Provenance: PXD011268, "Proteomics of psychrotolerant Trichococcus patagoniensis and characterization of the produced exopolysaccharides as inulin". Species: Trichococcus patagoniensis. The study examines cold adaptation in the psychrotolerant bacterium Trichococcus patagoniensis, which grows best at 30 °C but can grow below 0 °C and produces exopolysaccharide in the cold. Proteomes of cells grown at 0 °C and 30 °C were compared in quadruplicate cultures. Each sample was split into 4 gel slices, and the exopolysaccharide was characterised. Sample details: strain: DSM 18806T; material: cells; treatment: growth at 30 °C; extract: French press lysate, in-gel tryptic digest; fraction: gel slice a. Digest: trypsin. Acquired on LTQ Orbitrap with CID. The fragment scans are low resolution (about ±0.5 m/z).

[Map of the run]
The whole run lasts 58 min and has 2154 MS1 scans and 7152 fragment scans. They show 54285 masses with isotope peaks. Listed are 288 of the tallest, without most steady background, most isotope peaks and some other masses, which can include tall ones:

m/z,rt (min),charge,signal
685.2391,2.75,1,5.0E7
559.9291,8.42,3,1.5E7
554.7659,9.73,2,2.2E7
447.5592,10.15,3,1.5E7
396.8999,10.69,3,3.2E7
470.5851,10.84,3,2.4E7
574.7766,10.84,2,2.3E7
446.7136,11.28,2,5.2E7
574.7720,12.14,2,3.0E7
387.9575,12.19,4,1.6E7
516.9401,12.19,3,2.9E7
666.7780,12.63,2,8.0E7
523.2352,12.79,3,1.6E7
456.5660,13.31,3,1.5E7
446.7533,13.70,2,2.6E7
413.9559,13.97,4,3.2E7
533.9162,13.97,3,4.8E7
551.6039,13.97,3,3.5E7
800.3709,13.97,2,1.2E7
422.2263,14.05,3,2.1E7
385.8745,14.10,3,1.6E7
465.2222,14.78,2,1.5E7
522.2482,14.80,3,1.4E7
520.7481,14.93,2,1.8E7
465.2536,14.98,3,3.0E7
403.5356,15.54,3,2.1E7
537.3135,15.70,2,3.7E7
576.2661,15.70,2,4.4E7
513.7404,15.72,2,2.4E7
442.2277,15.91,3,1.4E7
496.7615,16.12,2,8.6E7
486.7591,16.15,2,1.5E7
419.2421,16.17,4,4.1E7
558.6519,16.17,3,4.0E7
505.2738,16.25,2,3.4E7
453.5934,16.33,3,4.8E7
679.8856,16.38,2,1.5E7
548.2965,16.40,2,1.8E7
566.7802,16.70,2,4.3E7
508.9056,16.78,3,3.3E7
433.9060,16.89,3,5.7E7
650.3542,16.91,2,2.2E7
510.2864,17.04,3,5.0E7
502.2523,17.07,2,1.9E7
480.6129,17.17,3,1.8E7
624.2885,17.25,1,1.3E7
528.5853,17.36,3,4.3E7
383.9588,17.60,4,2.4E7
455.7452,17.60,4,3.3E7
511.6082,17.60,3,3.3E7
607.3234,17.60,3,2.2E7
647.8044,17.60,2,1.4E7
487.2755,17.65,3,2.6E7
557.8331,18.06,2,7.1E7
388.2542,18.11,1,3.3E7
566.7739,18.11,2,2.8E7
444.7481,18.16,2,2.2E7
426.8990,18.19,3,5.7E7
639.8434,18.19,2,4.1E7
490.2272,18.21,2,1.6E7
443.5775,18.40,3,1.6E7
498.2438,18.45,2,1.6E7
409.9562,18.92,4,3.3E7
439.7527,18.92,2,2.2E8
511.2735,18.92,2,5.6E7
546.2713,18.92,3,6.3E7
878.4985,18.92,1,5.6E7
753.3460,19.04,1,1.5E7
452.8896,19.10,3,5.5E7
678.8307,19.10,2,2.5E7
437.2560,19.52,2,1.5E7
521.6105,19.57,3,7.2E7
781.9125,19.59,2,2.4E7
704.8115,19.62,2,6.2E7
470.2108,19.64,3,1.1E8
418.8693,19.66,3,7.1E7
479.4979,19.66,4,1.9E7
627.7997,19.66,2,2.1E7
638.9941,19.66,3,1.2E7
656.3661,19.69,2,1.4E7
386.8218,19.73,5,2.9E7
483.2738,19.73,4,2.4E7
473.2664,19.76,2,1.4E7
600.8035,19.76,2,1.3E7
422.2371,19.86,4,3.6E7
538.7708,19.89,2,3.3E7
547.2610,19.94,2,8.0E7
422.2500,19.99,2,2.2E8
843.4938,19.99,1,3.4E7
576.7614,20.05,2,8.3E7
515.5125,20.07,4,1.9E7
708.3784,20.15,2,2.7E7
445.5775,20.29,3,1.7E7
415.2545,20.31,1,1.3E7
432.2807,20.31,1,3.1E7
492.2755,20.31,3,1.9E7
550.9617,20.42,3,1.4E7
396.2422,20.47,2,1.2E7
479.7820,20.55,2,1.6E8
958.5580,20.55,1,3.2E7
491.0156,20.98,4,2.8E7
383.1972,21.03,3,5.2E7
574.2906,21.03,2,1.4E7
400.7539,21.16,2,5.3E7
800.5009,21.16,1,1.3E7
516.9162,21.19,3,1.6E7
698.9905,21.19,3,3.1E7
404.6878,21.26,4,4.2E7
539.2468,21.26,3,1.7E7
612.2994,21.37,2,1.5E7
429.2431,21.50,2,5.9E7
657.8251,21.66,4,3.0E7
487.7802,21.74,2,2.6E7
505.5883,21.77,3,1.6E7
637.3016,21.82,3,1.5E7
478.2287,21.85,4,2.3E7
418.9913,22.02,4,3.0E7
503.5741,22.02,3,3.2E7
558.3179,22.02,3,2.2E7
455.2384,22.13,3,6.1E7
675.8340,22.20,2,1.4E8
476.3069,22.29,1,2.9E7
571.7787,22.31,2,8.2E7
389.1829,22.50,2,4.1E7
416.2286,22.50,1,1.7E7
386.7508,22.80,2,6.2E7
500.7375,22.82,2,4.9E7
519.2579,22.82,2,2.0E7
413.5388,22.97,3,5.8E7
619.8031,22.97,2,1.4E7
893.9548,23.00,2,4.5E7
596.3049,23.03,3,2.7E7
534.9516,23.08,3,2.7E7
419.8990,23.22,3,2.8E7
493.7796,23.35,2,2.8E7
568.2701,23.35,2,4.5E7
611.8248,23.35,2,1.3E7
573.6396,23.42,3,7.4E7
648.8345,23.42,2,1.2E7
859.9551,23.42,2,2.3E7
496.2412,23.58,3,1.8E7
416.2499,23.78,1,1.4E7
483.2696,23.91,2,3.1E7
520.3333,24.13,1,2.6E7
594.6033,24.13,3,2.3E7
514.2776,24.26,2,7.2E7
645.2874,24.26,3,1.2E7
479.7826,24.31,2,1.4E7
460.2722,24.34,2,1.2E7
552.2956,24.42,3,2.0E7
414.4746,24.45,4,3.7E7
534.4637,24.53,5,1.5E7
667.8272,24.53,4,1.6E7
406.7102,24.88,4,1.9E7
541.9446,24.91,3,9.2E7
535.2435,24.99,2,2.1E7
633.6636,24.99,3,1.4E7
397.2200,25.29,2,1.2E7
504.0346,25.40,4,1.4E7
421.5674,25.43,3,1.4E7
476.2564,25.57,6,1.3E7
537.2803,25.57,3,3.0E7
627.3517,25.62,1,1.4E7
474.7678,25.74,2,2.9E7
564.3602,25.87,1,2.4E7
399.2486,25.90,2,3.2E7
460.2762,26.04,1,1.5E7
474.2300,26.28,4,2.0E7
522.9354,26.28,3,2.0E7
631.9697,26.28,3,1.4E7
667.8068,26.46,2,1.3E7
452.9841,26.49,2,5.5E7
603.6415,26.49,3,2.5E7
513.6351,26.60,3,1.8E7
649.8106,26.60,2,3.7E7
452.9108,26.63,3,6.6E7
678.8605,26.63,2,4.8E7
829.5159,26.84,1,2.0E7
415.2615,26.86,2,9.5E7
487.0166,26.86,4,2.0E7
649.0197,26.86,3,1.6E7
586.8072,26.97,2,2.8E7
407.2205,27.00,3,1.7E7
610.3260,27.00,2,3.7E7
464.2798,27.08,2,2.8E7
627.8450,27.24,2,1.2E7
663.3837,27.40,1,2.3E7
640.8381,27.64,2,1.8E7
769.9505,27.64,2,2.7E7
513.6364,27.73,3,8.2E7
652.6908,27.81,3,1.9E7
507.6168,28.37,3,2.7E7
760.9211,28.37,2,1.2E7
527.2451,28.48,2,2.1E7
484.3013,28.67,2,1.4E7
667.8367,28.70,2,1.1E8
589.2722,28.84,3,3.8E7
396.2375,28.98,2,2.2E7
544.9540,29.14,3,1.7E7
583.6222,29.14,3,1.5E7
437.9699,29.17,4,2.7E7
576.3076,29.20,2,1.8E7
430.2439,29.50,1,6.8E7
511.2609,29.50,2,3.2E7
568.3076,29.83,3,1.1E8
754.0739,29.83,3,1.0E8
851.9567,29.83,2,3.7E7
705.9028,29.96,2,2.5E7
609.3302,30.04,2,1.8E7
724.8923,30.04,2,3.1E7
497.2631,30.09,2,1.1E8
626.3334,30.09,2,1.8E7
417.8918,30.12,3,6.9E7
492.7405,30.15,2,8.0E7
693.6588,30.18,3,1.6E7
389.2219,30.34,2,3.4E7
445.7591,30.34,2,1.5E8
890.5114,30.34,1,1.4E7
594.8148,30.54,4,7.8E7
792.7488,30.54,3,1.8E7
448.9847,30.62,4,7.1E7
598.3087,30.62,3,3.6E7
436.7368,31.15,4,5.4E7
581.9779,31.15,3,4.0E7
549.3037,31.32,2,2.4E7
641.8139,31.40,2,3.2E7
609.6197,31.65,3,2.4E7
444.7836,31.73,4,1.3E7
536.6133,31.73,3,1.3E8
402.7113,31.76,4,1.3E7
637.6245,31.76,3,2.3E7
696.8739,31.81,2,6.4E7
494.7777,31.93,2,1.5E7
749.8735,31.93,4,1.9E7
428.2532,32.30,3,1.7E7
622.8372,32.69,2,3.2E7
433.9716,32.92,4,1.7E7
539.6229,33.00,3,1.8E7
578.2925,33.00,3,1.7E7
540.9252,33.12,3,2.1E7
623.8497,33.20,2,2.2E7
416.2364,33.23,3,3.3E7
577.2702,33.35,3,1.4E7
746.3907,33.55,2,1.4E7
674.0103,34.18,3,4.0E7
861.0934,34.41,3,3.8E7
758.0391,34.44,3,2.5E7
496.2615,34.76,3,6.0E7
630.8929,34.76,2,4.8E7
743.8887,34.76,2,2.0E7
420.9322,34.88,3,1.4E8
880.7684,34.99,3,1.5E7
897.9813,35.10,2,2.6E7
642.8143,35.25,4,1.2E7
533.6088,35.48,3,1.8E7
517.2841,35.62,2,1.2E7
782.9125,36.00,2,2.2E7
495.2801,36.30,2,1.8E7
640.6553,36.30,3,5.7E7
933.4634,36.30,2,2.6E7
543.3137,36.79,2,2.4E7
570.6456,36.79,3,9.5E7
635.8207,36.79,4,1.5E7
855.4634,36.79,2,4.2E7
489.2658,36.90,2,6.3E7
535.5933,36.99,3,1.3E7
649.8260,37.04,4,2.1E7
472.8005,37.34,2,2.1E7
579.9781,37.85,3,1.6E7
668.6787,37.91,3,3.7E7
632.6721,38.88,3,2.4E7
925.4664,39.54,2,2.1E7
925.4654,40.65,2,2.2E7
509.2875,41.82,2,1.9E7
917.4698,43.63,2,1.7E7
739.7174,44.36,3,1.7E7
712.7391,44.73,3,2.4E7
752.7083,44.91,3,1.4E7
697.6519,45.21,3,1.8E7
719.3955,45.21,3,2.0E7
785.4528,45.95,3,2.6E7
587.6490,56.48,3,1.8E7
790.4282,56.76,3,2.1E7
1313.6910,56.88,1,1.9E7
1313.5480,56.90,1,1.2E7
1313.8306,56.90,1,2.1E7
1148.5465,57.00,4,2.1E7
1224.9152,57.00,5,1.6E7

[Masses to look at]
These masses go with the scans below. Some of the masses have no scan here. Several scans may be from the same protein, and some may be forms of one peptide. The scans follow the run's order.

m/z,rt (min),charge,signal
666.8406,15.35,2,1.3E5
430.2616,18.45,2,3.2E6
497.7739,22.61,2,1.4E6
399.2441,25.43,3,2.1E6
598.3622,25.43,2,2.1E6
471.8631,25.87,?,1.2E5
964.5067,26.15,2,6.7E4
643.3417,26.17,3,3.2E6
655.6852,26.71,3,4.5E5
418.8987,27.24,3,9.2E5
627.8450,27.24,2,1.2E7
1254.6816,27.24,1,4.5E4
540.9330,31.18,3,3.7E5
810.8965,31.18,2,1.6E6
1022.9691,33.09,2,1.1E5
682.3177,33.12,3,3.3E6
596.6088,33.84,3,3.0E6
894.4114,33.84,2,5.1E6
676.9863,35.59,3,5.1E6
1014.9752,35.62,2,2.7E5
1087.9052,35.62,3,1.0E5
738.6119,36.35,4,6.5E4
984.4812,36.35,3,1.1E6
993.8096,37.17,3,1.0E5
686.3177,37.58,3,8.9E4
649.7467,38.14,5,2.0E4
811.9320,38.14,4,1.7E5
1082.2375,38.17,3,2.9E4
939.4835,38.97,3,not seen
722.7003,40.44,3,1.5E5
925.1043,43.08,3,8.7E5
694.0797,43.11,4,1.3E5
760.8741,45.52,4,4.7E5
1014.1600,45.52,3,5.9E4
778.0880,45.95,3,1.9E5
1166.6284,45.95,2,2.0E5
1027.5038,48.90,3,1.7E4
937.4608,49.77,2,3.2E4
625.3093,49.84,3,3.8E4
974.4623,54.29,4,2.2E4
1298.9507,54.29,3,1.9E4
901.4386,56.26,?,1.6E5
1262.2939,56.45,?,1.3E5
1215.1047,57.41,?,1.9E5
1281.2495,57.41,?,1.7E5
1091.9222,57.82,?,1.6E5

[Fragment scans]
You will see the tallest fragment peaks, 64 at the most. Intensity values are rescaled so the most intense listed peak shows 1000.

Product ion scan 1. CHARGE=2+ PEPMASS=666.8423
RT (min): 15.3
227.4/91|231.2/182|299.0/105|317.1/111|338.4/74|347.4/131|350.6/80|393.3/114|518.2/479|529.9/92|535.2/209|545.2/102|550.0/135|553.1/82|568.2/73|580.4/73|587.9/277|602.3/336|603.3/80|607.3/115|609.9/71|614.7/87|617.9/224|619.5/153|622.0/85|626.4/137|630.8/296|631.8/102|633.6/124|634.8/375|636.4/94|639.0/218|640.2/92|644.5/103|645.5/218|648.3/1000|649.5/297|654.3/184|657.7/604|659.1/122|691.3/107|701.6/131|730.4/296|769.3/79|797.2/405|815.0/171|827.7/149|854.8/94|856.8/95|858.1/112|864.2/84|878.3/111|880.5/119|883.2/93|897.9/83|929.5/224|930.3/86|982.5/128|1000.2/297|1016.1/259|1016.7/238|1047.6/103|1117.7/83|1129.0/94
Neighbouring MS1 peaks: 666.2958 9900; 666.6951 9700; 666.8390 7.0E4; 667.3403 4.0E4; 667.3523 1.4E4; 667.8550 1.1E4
Sequences that fit:
1) SAGTSAQVLGQEGK: almost certain
Protein: Large ribosomal subunit protein uL2 (rplB, A0A2T5IPC1)
Fragment ions: 518.2: y5, 730.4: y7, 929.5: y9, 1117.7: y11, 587.9: y12^2+, 317.1: b4, 299.0: b4-H2O, 797.2: b9-H2O, 982.5: b11-H2O, 657.7: precursor-H2O^2+

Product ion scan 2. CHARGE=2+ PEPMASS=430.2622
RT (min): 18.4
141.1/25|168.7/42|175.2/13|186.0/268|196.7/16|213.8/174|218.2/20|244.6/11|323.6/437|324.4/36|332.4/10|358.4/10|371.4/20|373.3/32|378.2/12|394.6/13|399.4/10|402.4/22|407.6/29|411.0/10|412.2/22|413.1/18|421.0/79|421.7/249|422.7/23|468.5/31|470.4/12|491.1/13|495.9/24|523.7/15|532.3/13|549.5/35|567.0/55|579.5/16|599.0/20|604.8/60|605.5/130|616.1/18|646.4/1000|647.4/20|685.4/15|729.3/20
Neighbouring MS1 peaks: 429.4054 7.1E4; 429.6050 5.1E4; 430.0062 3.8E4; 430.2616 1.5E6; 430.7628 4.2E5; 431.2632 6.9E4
Sequences that fit:
1) NVPFKVR: highly likely
Protein: Oligopeptide transport system substrate-binding protein (C8U37_10833, A0A2T5IKW5)
Fragment ions: 402.4: y3, 549.5: y4, 646.4: y5, 323.6: y5^2+, 373.3: y6^2+, 186.0: a2, 647.4: y5 13C

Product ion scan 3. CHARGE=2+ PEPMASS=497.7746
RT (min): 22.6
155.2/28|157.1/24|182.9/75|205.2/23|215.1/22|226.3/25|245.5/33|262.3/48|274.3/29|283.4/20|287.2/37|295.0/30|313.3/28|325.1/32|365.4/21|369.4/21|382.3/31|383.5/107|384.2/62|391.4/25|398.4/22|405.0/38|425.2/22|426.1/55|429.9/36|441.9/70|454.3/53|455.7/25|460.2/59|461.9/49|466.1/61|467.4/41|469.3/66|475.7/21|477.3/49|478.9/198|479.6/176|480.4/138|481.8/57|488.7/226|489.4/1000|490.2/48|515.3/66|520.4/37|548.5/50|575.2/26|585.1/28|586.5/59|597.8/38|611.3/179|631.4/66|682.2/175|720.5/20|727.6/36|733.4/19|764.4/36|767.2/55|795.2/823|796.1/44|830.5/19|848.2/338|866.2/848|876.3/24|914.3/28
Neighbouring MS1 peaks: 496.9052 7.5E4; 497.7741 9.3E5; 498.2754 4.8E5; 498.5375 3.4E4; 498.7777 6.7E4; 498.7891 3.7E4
Sequences that fit:
1) KALAMAFDK: almost certain
Protein: Oligopeptide transport system substrate-binding protein (C8U37_10833, A0A2T5IKW5)
Fragment ions: 262.3: y2, 611.3: y5, 682.2: y6, 795.2: y7, 866.2: y8, 313.3: b3, 515.3: b5, 733.4: b7, 848.2: b8, 830.5: b8-H2O, 488.7: precursor-H2O^2+, 796.1: y7 13C

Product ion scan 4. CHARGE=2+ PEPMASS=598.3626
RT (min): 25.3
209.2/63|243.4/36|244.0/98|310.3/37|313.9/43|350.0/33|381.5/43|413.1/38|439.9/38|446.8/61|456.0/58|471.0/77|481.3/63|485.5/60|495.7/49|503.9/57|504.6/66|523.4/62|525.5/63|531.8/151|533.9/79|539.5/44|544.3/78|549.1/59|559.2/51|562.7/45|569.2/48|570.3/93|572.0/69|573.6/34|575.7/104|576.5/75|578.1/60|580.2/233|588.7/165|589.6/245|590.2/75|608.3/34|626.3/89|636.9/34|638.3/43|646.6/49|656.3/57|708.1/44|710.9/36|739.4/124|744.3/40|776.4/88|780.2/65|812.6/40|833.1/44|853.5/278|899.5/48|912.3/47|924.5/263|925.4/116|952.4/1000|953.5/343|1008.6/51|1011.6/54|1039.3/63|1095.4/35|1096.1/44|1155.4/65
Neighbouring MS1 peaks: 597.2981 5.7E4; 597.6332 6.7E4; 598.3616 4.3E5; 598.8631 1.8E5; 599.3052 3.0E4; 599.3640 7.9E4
Sequences that fit:
1) RAVELGLNVPK: almost certain
Protein: Aconitate hydratase (C8U37_101223, A0A2T5IRD3)
Fragment ions: 244.0: y2, 570.3: y5, 569.2: b5, 626.3: b6, 739.4: b7, 853.5: b8, 952.4: b9, 608.3: b6-H2O, 924.5: a9, 589.6: precursor-H2O^2+, 953.5: b9 13C

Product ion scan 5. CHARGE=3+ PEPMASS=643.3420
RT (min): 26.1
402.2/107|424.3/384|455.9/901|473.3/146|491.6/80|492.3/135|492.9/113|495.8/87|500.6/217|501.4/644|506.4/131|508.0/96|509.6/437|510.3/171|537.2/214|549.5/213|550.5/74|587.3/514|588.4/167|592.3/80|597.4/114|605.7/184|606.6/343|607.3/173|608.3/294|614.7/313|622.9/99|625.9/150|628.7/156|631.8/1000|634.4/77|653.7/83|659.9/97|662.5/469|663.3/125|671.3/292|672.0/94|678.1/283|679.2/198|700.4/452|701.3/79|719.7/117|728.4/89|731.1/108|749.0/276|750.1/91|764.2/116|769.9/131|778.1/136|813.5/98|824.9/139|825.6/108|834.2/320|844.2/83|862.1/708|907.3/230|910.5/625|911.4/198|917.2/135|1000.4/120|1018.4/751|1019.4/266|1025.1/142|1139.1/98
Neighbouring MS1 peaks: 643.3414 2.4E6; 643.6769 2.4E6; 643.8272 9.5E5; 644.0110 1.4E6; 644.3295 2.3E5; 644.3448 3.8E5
Sequences that fit:
1) FNQQRENTPLLNANIR: almost certain
Protein: Oligopeptide transport system substrate-binding protein (C8U37_10833, A0A2T5IKW5)
Fragment ions: 402.2: y3, 473.3: y4, 587.3: y5, 700.4: y6, 813.5: y7, 910.5: y8, 455.9: y8^2+, 506.4: y9^2+, 769.9: y13^2+, 834.2: y14^2+, 1018.4: b8, 509.6: b8^2+, 614.7: b10^2+, 671.3: b11^2+, 728.4: b12^2+, 764.2: b13^2+, 662.5: b11-H2O^2+, 588.4: y5 13C, 701.3: y6 13C, 911.4: y8 13C, 1019.4: b8 13C

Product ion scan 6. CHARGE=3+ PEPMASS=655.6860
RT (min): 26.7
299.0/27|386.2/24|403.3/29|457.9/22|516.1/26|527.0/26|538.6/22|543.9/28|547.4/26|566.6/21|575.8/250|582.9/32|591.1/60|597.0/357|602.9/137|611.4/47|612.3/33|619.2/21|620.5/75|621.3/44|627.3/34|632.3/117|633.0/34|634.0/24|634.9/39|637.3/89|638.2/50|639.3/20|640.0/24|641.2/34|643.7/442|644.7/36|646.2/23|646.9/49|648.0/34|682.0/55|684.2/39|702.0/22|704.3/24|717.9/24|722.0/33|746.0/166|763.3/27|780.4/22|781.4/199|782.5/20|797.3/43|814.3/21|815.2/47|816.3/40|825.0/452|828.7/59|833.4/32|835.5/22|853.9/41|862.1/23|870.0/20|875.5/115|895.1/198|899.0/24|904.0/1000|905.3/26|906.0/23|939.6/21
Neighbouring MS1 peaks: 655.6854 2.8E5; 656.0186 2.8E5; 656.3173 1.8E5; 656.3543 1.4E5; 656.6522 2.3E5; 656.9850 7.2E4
Sequences that fit:
1) SAGTSAQVLGQEGKYTLVR: almost certain
Protein: Large ribosomal subunit protein uL2 (rplB, A0A2T5IPC1)
Fragment ions: 575.8: y10^2+, 632.3: y11^2+, 746.0: y13^2+, 825.0: y15^2+, 875.5: y16^2+, 904.0: y17^2+, 895.1: y17-H2O^2+

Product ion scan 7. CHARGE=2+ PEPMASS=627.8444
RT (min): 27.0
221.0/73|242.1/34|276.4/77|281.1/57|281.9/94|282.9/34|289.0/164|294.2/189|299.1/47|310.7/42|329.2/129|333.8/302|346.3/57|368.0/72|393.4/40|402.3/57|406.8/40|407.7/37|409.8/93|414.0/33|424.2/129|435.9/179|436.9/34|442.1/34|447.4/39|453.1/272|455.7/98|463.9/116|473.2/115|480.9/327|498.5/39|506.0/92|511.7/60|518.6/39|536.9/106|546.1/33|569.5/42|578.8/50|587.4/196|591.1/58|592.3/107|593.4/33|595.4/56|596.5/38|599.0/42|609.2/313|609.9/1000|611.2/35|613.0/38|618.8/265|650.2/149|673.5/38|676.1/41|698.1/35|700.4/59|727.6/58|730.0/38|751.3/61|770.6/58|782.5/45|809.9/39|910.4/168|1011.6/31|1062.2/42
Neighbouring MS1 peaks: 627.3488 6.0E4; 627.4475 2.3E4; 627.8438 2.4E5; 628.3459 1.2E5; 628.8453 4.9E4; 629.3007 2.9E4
Relative to scan 5, the neutral mass is about 673.33 Da lighter. The peaks in common include scan 5's y3, y4, y5, y6, y8 and y8^2+.
Sequences that fit:
1) ENTPLLNANIR: highly likely
Protein: Oligopeptide transport system substrate-binding protein (C8U37_10833, A0A2T5IKW5)
Fragment ions: 402.3: y3, 473.2: y4, 587.4: y5, 294.2: y5^2+, 700.4: y6, 910.4: y8, 455.7: y8^2+, 1011.6: y9, 442.1: b4, 782.5: b7, 424.2: b4-H2O, 650.2: b6-H2O, 618.8: precursor-H2O^2+

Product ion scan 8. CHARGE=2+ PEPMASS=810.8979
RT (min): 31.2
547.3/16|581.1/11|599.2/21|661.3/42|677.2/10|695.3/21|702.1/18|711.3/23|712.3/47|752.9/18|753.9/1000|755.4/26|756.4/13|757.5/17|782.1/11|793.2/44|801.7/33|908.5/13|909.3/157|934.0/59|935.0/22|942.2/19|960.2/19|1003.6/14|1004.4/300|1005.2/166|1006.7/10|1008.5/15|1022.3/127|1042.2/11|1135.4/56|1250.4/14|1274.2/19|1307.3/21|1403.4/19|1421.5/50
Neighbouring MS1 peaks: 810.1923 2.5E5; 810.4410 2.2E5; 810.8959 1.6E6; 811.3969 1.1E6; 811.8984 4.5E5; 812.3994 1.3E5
Sequences that fit:
1) AQNGDLLTFNAEEAK: almost certain
Protein: Oligopeptide transport system substrate-binding protein (C8U37_10833, A0A2T5IKW5)
Fragment ions: 661.3: y6, 909.3: y8, 1022.3: y9, 1135.4: y10, 1307.3: y12, 1421.5: y13, 711.3: y13^2+, 599.2: b6, 712.3: b7, 695.3: b7-NH3, 801.7: precursor-H2O^2+

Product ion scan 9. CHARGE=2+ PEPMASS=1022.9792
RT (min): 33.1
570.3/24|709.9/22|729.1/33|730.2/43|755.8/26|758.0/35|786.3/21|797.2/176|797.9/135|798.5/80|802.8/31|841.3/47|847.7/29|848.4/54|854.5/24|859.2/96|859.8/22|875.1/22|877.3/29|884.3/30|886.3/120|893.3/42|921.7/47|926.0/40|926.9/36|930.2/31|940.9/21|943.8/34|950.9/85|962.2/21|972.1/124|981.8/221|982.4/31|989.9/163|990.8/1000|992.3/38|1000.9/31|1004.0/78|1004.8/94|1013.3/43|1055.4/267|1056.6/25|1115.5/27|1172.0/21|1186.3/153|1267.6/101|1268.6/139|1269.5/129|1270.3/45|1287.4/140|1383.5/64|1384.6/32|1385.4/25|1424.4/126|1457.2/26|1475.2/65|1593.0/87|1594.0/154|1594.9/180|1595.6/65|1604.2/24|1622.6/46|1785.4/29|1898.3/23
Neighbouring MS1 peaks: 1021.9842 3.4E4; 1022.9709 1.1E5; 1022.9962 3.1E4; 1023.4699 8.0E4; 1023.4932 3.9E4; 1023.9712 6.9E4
Sequences that fit:
1) TGDAEM[Oxidation]HTMPTSTVFYLK: almost certain
Protein: Oligopeptide transport system substrate-binding protein (C8U37_10833, A0A2T5IKW5)
Fragment ions: 570.3: y4, 1055.4: y9, 1186.3: y10, 1287.4: y11, 1424.4: y12, 786.3: y13^2+, 886.3: y15^2+, 943.8: y16^2+, 758.0: b7, 859.2: b8, 989.9: b9, 1475.2: b14, 1622.6: b15, 1785.4: b16, 1457.2: b14-H2O, 730.2: a7, 962.2: a9, 972.1: b9-H2O or y17^2+

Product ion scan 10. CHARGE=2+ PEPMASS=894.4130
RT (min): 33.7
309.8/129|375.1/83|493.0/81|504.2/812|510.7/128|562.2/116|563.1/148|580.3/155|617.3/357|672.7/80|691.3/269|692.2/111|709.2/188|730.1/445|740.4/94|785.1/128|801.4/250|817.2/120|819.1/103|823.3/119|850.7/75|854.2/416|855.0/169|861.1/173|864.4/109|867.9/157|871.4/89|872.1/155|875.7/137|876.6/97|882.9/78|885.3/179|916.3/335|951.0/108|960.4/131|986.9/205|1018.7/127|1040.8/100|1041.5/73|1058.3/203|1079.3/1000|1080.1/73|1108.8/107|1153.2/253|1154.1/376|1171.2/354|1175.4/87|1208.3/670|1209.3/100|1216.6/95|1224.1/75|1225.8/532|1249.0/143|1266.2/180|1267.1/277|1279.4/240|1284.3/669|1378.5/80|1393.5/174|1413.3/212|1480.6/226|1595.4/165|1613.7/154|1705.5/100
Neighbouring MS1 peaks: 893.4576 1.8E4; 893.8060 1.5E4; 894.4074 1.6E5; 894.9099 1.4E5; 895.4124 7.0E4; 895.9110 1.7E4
Sequences that fit:
1) SGYSNAEYDALIEEAR: almost certain
Protein: Oligopeptide transport system substrate-binding protein (C8U37_10833, A0A2T5IKW5)
Fragment ions: 375.1: y3, 504.2: y4, 617.3: y5, 730.1: y6, 801.4: y7, 916.3: y8, 1079.3: y9, 1208.3: y10, 1279.4: y11, 1393.5: y12, 1480.6: y13, 850.7: y15^2+, 709.2: b7, 872.1: b8, 1058.3: b10, 1171.2: b11, 1284.3: b12, 1413.3: b13, 1613.7: b15, 562.2: b6-H2O, 563.1: b6-NH3, 691.3: b7-H2O, 854.2: b8-H2O, 1041.5: b10-NH3, 1153.2: b11-H2O, 1595.4: b15-H2O, 885.3: precursor-H2O^2+, 855.0: b8-H2O 13C, 1209.3: y10 13C

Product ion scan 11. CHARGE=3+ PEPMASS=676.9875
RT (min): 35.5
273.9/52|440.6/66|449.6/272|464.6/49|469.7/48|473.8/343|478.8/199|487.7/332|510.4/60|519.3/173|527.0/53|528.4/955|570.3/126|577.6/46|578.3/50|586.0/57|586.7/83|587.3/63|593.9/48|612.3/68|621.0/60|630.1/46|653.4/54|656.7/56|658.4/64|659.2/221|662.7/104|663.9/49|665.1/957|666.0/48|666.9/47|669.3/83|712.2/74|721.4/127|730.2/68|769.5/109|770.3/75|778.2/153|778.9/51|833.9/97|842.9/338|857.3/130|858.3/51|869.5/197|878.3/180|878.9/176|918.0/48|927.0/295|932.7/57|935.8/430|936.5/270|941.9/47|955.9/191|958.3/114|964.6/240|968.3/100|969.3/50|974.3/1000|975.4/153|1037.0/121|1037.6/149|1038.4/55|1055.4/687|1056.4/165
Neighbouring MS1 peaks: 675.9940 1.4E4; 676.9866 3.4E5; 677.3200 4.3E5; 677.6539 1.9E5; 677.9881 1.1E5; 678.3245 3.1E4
Relative to scan 9, this peptide measures about 16.00 Da lighter. Shared peaks include that scan's y4 and y9. Moved by the same mass, divided by the ion's charge: scan 9's b9 to 974.3, y13^2+ to 778.2, y15^2+ to 878.3, y16^2+ to 935.8.
Sequences that fit:
1) TGDAEMHTMPTSTVFYLK: almost certain
Protein: Oligopeptide transport system substrate-binding protein (C8U37_10833, A0A2T5IKW5)
Fragment ions: 570.3: y4, 669.3: y5, 857.3: y7, 958.3: y8, 1055.4: y9, 528.4: y9^2+, 778.2: y13^2+, 842.9: y14^2+, 878.3: y15^2+, 935.8: y16^2+, 964.6: y17^2+, 273.9: b3, 473.8: b5, 974.3: b9, 487.7: b9^2+, 586.7: b11^2+, 630.1: b12^2+, 730.2: b14^2+, 941.9: b17^2+, 833.9: y14-H2O^2+, 721.4: b14-H2O^2+, 519.3: y13^3+ or y9-H2O^2+, 858.3: y7 13C, 975.4: b9 13C, 1056.4: y9 13C

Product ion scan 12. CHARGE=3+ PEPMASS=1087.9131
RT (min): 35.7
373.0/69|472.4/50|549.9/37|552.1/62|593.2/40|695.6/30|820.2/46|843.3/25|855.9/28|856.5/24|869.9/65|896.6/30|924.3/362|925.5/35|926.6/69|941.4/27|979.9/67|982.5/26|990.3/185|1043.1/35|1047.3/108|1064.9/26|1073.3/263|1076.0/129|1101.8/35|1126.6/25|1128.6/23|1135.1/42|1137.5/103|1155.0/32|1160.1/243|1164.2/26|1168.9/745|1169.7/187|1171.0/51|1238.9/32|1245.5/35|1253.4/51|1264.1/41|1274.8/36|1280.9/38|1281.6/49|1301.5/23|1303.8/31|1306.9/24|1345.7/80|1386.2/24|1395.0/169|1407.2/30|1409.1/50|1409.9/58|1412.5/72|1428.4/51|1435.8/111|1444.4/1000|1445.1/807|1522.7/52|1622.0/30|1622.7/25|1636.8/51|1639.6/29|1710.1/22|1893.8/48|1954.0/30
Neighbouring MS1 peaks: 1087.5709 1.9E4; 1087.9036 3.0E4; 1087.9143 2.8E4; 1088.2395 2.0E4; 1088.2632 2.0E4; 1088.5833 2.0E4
Sequences that fit:
1) KALAM[Oxidation]AFDKQAYADVVLQNGSVPANGLVPEK as its M+1 isotope: highly likely
Protein: Oligopeptide transport system substrate-binding protein (C8U37_10833, A0A2T5IKW5)
Fragment ions: 373.0: y3, 924.3: y9, 1281.6: y13, 1135.1: y22^2+, 1639.6: b15, 869.9: b16^2+, 926.6: b17^2+, 990.3: b18^2+, 1047.3: b19^2+, 1076.0: b20^2+, 1168.9: b22^2+, 1395.0: b27^2+, 1444.4: b28^2+, 1622.7: b15-NH3, 1160.1: b22-H2O^2+, 1386.2: b27-H2O^2+, 1435.8: b28-H2O^2+

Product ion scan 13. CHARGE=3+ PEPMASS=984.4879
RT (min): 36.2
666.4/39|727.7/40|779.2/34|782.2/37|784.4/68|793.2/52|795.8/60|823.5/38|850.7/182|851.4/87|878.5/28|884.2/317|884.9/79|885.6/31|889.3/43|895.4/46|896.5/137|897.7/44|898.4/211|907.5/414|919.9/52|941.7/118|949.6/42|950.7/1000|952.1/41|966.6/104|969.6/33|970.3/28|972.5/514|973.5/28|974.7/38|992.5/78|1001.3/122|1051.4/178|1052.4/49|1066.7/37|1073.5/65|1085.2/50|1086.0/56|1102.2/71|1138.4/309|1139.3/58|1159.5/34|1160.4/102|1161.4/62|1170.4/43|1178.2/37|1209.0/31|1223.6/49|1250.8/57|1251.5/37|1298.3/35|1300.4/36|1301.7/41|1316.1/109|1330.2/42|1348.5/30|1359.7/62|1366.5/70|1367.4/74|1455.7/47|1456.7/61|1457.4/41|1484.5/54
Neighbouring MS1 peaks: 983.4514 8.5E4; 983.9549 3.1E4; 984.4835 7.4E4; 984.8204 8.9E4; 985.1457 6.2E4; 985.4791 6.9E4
Sequences that fit:
1) FGDSVTTDHISPAGSIDISTPAGQYLSSK: almost certain
Protein: Aconitate hydratase (C8U37_101223, A0A2T5IRD3)
Fragment ions: 782.2: y7, 1051.4: y10, 1138.4: y11, 1251.5: y12, 1366.5: y13, 896.5: y18^2+, 1223.6: y24^2+, 1073.5: b10, 1160.4: b11, 850.7: b17^2+, 907.5: b18^2+, 1001.3: b20^2+, 1316.1: b26^2+, 1348.5: y13-H2O, 898.4: b18-H2O^2+, 941.7: b19-H2O^2+, 950.7: b19^2+ or y9, 1052.4: y10 13C, 1139.3: y11 13C, 1161.4: b11 13C

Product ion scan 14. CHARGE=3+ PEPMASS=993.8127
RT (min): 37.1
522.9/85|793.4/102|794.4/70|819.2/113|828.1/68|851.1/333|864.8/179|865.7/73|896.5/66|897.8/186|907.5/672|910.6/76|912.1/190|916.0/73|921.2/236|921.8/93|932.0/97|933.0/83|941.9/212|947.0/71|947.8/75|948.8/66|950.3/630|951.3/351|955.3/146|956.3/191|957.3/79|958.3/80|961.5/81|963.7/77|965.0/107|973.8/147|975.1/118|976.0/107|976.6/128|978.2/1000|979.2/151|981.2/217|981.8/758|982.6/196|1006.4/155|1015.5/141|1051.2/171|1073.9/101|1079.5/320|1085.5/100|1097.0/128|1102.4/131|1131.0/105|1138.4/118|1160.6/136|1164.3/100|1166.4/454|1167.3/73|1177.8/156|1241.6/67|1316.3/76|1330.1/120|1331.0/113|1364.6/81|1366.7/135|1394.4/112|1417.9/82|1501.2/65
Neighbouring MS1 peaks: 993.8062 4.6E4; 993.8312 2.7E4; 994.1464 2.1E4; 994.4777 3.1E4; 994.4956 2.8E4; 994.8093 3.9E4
Sequences that fit:
1) FGDSVTTDHISPAGSIDIS[Formyl]TPAGQYLSSK: less likely
2) FGDSVTTDHISPAGSIDISTPAGQYLS[Formyl]SK: less likely
3) FGDSVTTDHISPAGSIDISTPAGQYLSS[Formyl]K: less likely
4) FGDSVTTDHISPAGSIDIST[Formyl]PAGQYLSSK: less likely
Protein: Aconitate hydratase (C8U37_101223, A0A2T5IRD3), if the peptide is right
Fragment ions (first sequence): 950.3: y9, 1051.2: y10, 1166.4: y11, 1394.4: y13, 910.6: y18^2+, 1079.5: y21^2+, 1160.6: b11, 793.4: b16^2+, 851.1: b17^2+, 907.5: b18^2+, 965.0: b19^2+, 1015.5: b20^2+, 1330.1: b26^2+, 1006.4: b20-H2O^2+, 1364.6: b27-H2O^2+, 951.3: y9 13C, 1167.3: y11 13C

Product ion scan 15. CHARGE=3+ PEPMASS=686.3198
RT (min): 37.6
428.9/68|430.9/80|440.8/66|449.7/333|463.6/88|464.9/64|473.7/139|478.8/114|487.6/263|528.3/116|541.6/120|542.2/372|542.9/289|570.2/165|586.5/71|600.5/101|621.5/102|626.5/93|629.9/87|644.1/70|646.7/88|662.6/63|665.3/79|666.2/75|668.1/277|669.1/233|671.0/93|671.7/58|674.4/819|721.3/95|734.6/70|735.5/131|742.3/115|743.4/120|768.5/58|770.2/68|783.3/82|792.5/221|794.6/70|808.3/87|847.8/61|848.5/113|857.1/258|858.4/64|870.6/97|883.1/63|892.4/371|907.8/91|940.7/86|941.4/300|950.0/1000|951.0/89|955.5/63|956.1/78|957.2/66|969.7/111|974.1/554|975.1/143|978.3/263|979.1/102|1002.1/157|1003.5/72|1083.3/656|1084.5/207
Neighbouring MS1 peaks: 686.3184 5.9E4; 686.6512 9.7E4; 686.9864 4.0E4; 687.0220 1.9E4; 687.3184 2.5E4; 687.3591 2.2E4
Compared with scan 11, this peptide measures about 28.00 Da heavier. The peaks in common include scan 11's b9, b9^2+, b11^2+ and y4. Moved by the same mass, divided by the ion's charge: scan 11's b12^2+ to 644.1, y9 to 1083.3, y9^2+ to 542.2, y13^2+ to 792.5, y14^2+ to 857.1.
Sequences that fit:
1) TGDAEMHTMPTS[Formyl]TVFYLK: about even
2) TGDAEMHTMPT[Formyl]STVFYLK: less likely
3) TGDAEMHTMPTST[Formyl]VFYLK: less likely
Protein: Oligopeptide transport system substrate-binding protein (C8U37_10833, A0A2T5IKW5)
Fragment ions (first sequence): 570.2: y4, 770.2: y6, 1083.3: y9, 542.2: y9^2+, 792.5: y13^2+, 857.1: y14^2+, 892.4: y15^2+, 950.0: y16^2+, 978.3: y17^2+, 974.1: b9, 487.6: b9^2+, 586.5: b11^2+, 644.1: b12^2+, 847.8: y14-H2O^2+, 975.1: b9 13C, 1084.5: y9 13C

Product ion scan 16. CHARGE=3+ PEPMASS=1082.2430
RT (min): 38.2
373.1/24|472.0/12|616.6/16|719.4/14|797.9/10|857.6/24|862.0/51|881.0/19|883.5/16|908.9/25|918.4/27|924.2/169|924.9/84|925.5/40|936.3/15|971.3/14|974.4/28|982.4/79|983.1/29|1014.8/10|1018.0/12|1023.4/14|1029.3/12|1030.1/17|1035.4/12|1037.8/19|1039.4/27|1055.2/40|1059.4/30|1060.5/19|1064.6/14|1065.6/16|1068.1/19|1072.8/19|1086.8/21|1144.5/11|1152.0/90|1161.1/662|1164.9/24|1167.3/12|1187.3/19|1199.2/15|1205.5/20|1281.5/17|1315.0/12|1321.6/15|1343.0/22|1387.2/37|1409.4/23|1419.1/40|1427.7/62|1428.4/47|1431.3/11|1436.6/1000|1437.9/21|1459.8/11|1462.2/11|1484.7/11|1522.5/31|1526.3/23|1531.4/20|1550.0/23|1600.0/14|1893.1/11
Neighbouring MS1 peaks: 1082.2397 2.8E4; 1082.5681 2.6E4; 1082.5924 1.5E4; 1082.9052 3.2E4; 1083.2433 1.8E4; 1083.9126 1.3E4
Sequences that fit:
1) KALAMAFDKQAYADVVLQNGSVPANGLVPEK: highly likely
Protein: Oligopeptide transport system substrate-binding protein (C8U37_10833, A0A2T5IKW5)
Fragment ions: 373.1: y3, 924.2: y9, 1522.5: y15, 862.0: b16^2+, 982.4: b18^2+, 1161.1: b22^2+, 1387.2: b27^2+, 924.9: b27^3+, 1436.6: b28^2+, 1152.0: b22-H2O^2+, 1427.7: b28-H2O^2+

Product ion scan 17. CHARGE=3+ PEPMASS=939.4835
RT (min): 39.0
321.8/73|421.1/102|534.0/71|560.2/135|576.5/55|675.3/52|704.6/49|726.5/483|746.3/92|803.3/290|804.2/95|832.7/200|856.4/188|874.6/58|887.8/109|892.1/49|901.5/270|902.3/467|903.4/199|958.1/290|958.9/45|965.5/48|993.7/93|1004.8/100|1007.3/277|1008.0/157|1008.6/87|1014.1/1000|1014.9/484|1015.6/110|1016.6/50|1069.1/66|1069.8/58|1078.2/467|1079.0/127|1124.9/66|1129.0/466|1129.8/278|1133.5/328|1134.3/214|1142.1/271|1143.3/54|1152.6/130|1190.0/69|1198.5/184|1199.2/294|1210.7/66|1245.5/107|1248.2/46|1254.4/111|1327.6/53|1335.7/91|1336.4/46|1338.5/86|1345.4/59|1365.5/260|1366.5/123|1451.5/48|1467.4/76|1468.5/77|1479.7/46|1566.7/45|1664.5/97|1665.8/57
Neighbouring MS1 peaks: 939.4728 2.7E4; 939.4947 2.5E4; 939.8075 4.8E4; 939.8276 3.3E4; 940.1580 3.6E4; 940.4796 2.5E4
Sequences that fit:
1) SYAVLQKPYVTDLGEHLVGADYSYK: almost certain
Protein: Oligopeptide transport system substrate-binding protein (C8U37_10833, A0A2T5IKW5)
Fragment ions: 560.2: y4, 675.3: y5, 746.3: y6, 803.3: y7, 902.3: y8, 1015.6: y9, 1152.6: y10, 1338.5: y12, 1451.5: y13, 726.5: y13^2+, 1566.7: y14, 965.5: y17^2+, 1014.1: y18^2+, 1078.2: y19^2+, 1142.1: y20^2+, 1198.5: y21^2+, 1248.2: y22^2+, 856.4: y23^3+, 421.1: b4, 901.5: b16^2+, 958.1: b17^2+, 1007.3: b18^2+, 1129.0: b21^2+, 1210.7: b22^2+, 1254.4: b23^2+, 1335.7: b24^2+, 1069.1: y19-H2O^2+, 832.7: y22^3+ or b15^2+, 1245.5: b23-H2O^2+ or b23-NH3^2+, 1365.5: y24^2+ or b12, 804.2: y7 13C, 903.4: y8 13C, 1016.6: y9 13C

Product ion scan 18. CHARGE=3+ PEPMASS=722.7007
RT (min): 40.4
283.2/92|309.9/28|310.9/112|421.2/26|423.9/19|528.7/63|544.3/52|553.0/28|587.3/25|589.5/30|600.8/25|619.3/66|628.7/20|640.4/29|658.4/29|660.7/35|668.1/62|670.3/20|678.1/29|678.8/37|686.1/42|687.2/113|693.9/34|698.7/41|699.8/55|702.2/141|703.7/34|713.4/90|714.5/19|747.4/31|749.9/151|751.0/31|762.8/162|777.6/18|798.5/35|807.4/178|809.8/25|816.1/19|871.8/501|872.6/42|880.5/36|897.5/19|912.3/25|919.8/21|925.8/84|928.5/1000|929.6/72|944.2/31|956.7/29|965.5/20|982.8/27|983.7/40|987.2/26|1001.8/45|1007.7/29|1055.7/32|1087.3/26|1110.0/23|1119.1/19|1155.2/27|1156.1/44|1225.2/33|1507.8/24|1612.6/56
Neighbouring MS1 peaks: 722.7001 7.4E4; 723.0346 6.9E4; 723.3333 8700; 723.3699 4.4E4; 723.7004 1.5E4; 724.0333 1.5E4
Sequences that fit:
1) YFLEDGSWIAIRPSGTEPK: almost certain
Protein: Phosphoglucomutase (C8U37_106131, A0A2T5IMG8)
Fragment ions: 749.9: y14^2+, 807.4: y15^2+, 871.8: y16^2+, 928.5: y17^2+, 310.9: b2, 553.0: b4, 668.1: b5, 283.2: a2

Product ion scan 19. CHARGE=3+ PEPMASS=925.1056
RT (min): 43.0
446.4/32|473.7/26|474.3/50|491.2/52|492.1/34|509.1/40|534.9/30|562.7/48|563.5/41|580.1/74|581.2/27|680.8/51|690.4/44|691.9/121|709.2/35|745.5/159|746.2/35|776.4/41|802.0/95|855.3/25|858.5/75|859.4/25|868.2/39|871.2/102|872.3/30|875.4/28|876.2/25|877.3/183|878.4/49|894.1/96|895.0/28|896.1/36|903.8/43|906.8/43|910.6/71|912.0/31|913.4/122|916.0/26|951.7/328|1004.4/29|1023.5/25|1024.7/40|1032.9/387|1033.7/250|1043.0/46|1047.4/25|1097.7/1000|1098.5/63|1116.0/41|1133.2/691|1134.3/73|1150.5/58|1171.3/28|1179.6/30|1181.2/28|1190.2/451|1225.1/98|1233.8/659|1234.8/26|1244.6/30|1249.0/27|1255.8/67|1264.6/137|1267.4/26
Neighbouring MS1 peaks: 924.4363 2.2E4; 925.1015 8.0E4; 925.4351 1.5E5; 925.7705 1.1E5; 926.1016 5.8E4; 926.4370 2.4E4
Sequences that fit:
1) SGYSNAEYDALIEEARTNVTDLDAR: almost certain
Protein: Oligopeptide transport system substrate-binding protein (C8U37_10833, A0A2T5IKW5)
Fragment ions: 474.3: y4, 690.4: y6, 1004.4: y9, 745.5: y13^2+, 802.0: y14^2+, 858.5: y15^2+, 894.1: y16^2+, 951.7: y17^2+, 1032.9: y18^2+, 1097.7: y19^2+, 1133.2: y20^2+, 1190.2: y21^2+, 1233.8: y22^2+, 877.3: y23^3+, 509.1: b5, 709.2: b7, 1150.5: b21^2+, 1264.6: b23^2+, 871.2: y23-H2O^3+, 855.3: b8-NH3, 1225.1: y22-NH3^2+ or y22-H2O^2+

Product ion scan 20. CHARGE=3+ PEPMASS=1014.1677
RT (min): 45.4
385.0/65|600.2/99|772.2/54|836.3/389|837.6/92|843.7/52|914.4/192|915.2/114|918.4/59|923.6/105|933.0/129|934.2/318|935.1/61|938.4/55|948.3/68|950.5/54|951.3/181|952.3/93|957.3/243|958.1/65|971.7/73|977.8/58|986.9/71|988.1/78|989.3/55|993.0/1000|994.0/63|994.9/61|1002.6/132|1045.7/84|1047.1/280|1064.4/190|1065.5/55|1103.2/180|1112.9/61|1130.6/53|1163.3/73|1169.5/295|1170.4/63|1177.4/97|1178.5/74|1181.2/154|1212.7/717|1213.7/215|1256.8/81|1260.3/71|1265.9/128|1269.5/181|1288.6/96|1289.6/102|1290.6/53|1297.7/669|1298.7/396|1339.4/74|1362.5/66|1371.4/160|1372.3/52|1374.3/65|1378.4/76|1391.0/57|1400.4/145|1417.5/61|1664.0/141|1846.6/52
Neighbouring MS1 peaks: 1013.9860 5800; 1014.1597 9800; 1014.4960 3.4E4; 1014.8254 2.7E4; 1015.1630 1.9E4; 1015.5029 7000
Sequences that fit:
1) GNAGFGLSEDETEKEVSLILDGEEVKM[Oxidation]K: almost certain
Protein: Aconitate hydratase (C8U37_101223, A0A2T5IRD3)
Fragment ions: 836.3: y7, 951.3: y8, 1064.4: y9, 1177.4: y10, 1047.1: y18^2+, 1169.5: y20^2+, 1212.7: y21^2+, 1269.5: y22^2+, 1297.7: y23^2+, 1371.4: y24^2+, 914.4: y24^3+, 957.3: y26^3+, 948.3: b10, 1045.7: b20^2+, 1103.2: b21^2+, 1374.3: b26^2+, 1288.6: y23-H2O^2+, 600.2: b7-NH3, 1417.5: b14-H2O, 1289.6: b13-H2O or y23-NH3^2+, 952.3: y8 13C, 1065.5: y9 13C

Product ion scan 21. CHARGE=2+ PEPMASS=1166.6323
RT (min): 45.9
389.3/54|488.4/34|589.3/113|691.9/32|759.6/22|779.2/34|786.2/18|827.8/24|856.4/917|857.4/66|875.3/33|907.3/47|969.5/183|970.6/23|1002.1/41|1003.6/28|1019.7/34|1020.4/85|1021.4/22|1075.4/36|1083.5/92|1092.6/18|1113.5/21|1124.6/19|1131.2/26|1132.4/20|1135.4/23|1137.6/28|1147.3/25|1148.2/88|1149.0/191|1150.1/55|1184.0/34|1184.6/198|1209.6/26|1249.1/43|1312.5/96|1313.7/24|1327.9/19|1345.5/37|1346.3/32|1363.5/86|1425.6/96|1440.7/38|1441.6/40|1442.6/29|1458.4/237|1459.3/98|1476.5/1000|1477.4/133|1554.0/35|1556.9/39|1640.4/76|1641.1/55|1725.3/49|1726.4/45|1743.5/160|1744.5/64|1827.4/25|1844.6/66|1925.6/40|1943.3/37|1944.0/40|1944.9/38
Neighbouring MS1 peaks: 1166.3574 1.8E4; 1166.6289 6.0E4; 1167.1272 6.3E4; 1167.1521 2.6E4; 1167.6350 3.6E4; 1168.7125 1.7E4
Sequences that fit:
1) SSEFLQSQLQTNLPGLTVTLR: almost certain
Protein: Oligopeptide transport system substrate-binding protein (C8U37_10833, A0A2T5IKW5)
Fragment ions: 389.3: y3, 488.4: y4, 589.3: y5, 856.4: y8, 969.5: y9, 1083.5: y10, 1184.6: y11, 1312.5: y12, 1425.6: y13, 779.2: b7, 907.3: b8, 1020.4: b9, 1148.2: b10, 1363.5: b12, 1476.5: b13, 1743.5: b16, 1844.6: b17, 1944.0: b18, 1003.6: b9-NH3, 1345.5: b12-H2O, 1458.4: b13-H2O, 857.4: y8 13C, 970.6: y9 13C, 1021.4: b9 13C, 1313.7: y12 13C, 1346.3: b12-H2O 13C, 1459.3: b13-H2O 13C, 1477.4: b13 13C, 1744.5: b16 13C, 1944.9: b18 13C

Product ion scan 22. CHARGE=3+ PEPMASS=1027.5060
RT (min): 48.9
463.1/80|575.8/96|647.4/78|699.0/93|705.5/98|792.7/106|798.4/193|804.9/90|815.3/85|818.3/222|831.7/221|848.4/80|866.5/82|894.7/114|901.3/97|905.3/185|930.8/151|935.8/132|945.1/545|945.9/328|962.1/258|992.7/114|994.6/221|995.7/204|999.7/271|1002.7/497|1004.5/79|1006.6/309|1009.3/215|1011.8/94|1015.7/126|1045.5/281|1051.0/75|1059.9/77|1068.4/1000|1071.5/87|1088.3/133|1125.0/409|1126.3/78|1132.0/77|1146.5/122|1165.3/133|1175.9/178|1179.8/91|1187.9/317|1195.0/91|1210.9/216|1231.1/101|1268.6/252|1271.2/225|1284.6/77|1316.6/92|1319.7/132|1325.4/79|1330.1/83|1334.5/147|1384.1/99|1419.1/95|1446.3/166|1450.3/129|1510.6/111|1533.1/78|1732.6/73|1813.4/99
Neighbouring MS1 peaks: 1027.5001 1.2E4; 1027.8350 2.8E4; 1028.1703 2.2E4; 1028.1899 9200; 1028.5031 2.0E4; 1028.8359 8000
Sequences that fit:
1) SNLVMMGVLPLQYQTGQDAESLGLDGSEK: highly likely
Protein: Aconitate hydratase (C8U37_101223, A0A2T5IRD3)
Fragment ions: 818.3: y8, 905.3: y9, 1068.4: y20^2+, 1125.0: y21^2+, 1268.6: y24^2+, 1334.5: y25^2+, 1384.1: y26^2+, 945.1: b9, 1732.6: b16, 930.8: b17^2+, 1132.0: b21^2+, 815.3: b8-NH3, 1088.3: b20^2+ or y11-NH3

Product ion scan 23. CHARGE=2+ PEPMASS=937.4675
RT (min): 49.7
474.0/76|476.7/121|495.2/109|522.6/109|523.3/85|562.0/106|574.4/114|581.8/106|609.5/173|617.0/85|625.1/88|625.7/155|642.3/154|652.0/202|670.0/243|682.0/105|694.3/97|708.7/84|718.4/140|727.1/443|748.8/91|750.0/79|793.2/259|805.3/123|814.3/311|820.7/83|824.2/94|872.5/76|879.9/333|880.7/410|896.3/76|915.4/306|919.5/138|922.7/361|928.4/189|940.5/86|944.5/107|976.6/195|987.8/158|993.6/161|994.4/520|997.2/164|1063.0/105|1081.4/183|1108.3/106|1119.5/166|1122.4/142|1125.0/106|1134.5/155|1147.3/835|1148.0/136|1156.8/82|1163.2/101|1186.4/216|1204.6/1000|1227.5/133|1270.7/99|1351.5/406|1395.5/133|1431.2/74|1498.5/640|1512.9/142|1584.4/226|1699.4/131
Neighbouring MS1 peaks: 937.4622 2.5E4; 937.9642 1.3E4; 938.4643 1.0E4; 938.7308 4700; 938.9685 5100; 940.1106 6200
Sequences that fit:
1) FVEFFGPGLSSMTLADR: almost certain
Protein: Aconitate hydratase (C8U37_101223, A0A2T5IRD3)
Fragment ions: 474.0: y4, 793.2: y7, 993.6: y9, 1147.3: y11, 574.4: y11^2+, 1204.6: y12, 1351.5: y13, 1498.5: y14, 814.3: y15^2+, 523.3: b4, 670.0: b5, 727.1: b6, 824.2: b7, 994.4: b9, 1081.4: b10, 1186.4: y12-H2O, 652.0: b5-H2O, 495.2: a4, 642.3: a5, 928.4: precursor-H2O^2+

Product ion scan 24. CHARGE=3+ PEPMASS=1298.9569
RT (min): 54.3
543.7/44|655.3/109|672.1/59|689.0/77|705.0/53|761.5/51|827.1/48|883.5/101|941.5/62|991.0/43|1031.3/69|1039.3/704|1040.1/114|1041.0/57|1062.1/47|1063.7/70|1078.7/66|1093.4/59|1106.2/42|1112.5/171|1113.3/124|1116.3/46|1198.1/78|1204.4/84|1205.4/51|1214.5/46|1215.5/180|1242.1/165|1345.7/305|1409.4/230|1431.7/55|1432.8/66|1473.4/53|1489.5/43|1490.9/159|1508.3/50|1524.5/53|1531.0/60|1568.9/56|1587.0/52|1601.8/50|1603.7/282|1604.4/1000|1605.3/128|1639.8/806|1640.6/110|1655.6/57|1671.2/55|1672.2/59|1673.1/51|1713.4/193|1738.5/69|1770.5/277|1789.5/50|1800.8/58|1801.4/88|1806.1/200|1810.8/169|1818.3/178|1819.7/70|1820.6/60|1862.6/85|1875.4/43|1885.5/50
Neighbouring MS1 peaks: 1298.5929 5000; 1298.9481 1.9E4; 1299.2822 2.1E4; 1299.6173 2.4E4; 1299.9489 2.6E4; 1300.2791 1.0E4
Sequences that fit:
1) ATIANM[Oxidation]APEYGATC[Carbamidomethyl]GFFPVDDEVLNYLTLTGRDEK: highly likely
Protein: Aconitate hydratase (C8U37_101223, A0A2T5IRD3)
Fragment ions: 761.5: y13^2+, 883.5: y15^2+, 1039.3: y18^2+, 1112.5: y19^2+, 1214.5: y21^2+, 1409.4: y25^2+, 1490.9: y26^2+, 1603.7: y28^2+, 1093.4: y29^3+, 1524.5: b15, 1810.8: b33^2+, 1800.8: b17-H2O, 1801.4: b33-H2O^2+

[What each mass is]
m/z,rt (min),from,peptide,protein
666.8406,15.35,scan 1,SAGTSAQVLGQEGK,rplB
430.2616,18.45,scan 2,NVPFKVR,Oligopeptide transport system substrate-binding protein (A0A2T5IKW5)
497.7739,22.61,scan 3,KALAMAFDK,Oligopeptide transport system substrate-binding protein (A0A2T5IKW5)
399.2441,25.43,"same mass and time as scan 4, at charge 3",RAVELGLNVPK,Aconitate hydratase (A0A2T5IRD3)
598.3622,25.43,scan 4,RAVELGLNVPK,Aconitate hydratase (A0A2T5IRD3)
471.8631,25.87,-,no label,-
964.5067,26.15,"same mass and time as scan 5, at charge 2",FNQQRENTPLLNANIR,Oligopeptide transport system substrate-binding protein (A0A2T5IKW5)
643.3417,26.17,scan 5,FNQQRENTPLLNANIR,Oligopeptide transport system substrate-binding protein (A0A2T5IKW5)
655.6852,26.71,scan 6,SAGTSAQVLGQEGKYTLVR,rplB
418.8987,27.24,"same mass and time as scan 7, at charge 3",ENTPLLNANIR,Oligopeptide transport system substrate-binding protein (A0A2T5IKW5)
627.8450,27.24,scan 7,ENTPLLNANIR,Oligopeptide transport system substrate-binding protein (A0A2T5IKW5)
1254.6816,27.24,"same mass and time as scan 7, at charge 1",ENTPLLNANIR,Oligopeptide transport system substrate-binding protein (A0A2T5IKW5)
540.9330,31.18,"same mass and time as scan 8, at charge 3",AQNGDLLTFNAEEAK,Oligopeptide transport system substrate-binding protein (A0A2T5IKW5)
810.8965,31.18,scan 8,AQNGDLLTFNAEEAK,Oligopeptide transport system substrate-binding protein (A0A2T5IKW5)
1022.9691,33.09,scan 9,TGDAEM[Oxidation]HTMPTSTVFYLK,Oligopeptide transport system substrate-binding protein (A0A2T5IKW5)
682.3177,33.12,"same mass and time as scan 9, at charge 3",TGDAEM[Oxidation]HTMPTSTVFYLK,Oligopeptide transport system substrate-binding protein (A0A2T5IKW5)
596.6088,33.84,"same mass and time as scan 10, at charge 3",SGYSNAEYDALIEEAR,Oligopeptide transport system substrate-binding protein (A0A2T5IKW5)
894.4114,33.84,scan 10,SGYSNAEYDALIEEAR,Oligopeptide transport system substrate-binding protein (A0A2T5IKW5)
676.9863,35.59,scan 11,TGDAEMHTMPTSTVFYLK,Oligopeptide transport system substrate-binding protein (A0A2T5IKW5)
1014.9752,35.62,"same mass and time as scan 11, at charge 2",TGDAEMHTMPTSTVFYLK,Oligopeptide transport system substrate-binding protein (A0A2T5IKW5)
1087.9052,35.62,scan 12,KALAM[Oxidation]AFDKQAYADVVLQNGSVPANGLVPEK as its M+1 isotope,Oligopeptide transport system substrate-binding protein (A0A2T5IKW5)
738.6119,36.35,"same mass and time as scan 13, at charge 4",FGDSVTTDHISPAGSIDISTPAGQYLSSK,Aconitate hydratase (A0A2T5IRD3)
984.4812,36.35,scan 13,FGDSVTTDHISPAGSIDISTPAGQYLSSK,Aconitate hydratase (A0A2T5IRD3)
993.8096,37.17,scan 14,FGDSVTTDHISPAGSIDIS[Formyl]TPAGQYLSSK (only a guess),"Aconitate hydratase (A0A2T5IRD3), if the peptide is right"
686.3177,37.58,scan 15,TGDAEMHTMPTS[Formyl]TVFYLK (site uncertain),Oligopeptide transport system substrate-binding protein (A0A2T5IKW5)
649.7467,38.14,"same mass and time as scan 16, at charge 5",KALAMAFDKQAYADVVLQNGSVPANGLVPEK,Oligopeptide transport system substrate-binding protein (A0A2T5IKW5)
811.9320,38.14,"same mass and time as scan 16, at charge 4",KALAMAFDKQAYADVVLQNGSVPANGLVPEK,Oligopeptide transport system substrate-binding protein (A0A2T5IKW5)
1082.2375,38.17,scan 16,KALAMAFDKQAYADVVLQNGSVPANGLVPEK,Oligopeptide transport system substrate-binding protein (A0A2T5IKW5)
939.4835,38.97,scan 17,SYAVLQKPYVTDLGEHLVGADYSYK,Oligopeptide transport system substrate-binding protein (A0A2T5IKW5)
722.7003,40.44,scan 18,YFLEDGSWIAIRPSGTEPK,Phosphoglucomutase (A0A2T5IMG8)
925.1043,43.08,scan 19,SGYSNAEYDALIEEARTNVTDLDAR,Oligopeptide transport system substrate-binding protein (A0A2T5IKW5)
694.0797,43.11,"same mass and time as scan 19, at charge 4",SGYSNAEYDALIEEARTNVTDLDAR,Oligopeptide transport system substrate-binding protein (A0A2T5IKW5)
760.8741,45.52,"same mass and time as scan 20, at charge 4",GNAGFGLSEDETEKEVSLILDGEEVKM[Oxidation]K,Aconitate hydratase (A0A2T5IRD3)
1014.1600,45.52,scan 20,GNAGFGLSEDETEKEVSLILDGEEVKM[Oxidation]K,Aconitate hydratase (A0A2T5IRD3)
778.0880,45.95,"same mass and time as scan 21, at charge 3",SSEFLQSQLQTNLPGLTVTLR,Oligopeptide transport system substrate-binding protein (A0A2T5IKW5)
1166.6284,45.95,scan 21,SSEFLQSQLQTNLPGLTVTLR,Oligopeptide transport system substrate-binding protein (A0A2T5IKW5)
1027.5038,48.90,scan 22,SNLVMMGVLPLQYQTGQDAESLGLDGSEK,Aconitate hydratase (A0A2T5IRD3)
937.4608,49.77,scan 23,FVEFFGPGLSSMTLADR,Aconitate hydratase (A0A2T5IRD3)
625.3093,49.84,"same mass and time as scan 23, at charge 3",FVEFFGPGLSSMTLADR,Aconitate hydratase (A0A2T5IRD3)
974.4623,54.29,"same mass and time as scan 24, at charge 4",ATIANM[Oxidation]APEYGATC[Carbamidomethyl]GFFPVDDEVLNYLTLTGRDEK,Aconitate hydratase (A0A2T5IRD3)
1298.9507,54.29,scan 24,ATIANM[Oxidation]APEYGATC[Carbamidomethyl]GFFPVDDEVLNYLTLTGRDEK,Aconitate hydratase (A0A2T5IRD3)
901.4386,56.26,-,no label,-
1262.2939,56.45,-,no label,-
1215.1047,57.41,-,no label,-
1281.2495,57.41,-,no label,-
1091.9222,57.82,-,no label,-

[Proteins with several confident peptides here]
- Scans 1 and 6: 2 peptides of Large ribosomal subunit protein uL2 (rplB, A0A2T5IPC1). These scans cover residues 157-175 of its 276 residues.
- Scans 2, 3, 5, 7, 8, 9, 10, 11, 12, 15, 16, 17, 19 and 21: 11 peptides of Oligopeptide transport system substrate-binding protein (C8U37_10833, A0A2T5IKW5). These scans cover residues 288-352, 365-379, 409-436, 475-499 and 523-547 of its 558 residues.
- Scans 4, 13, 20, 22, 23 and 24: 6 peptides of Aconitate hydratase (C8U37_101223, A0A2T5IRD3). These scans cover residues 285-336, 404-431, 461-471, 677-705 and 813-841 of its 903 residues. Scan 14 may belong here too.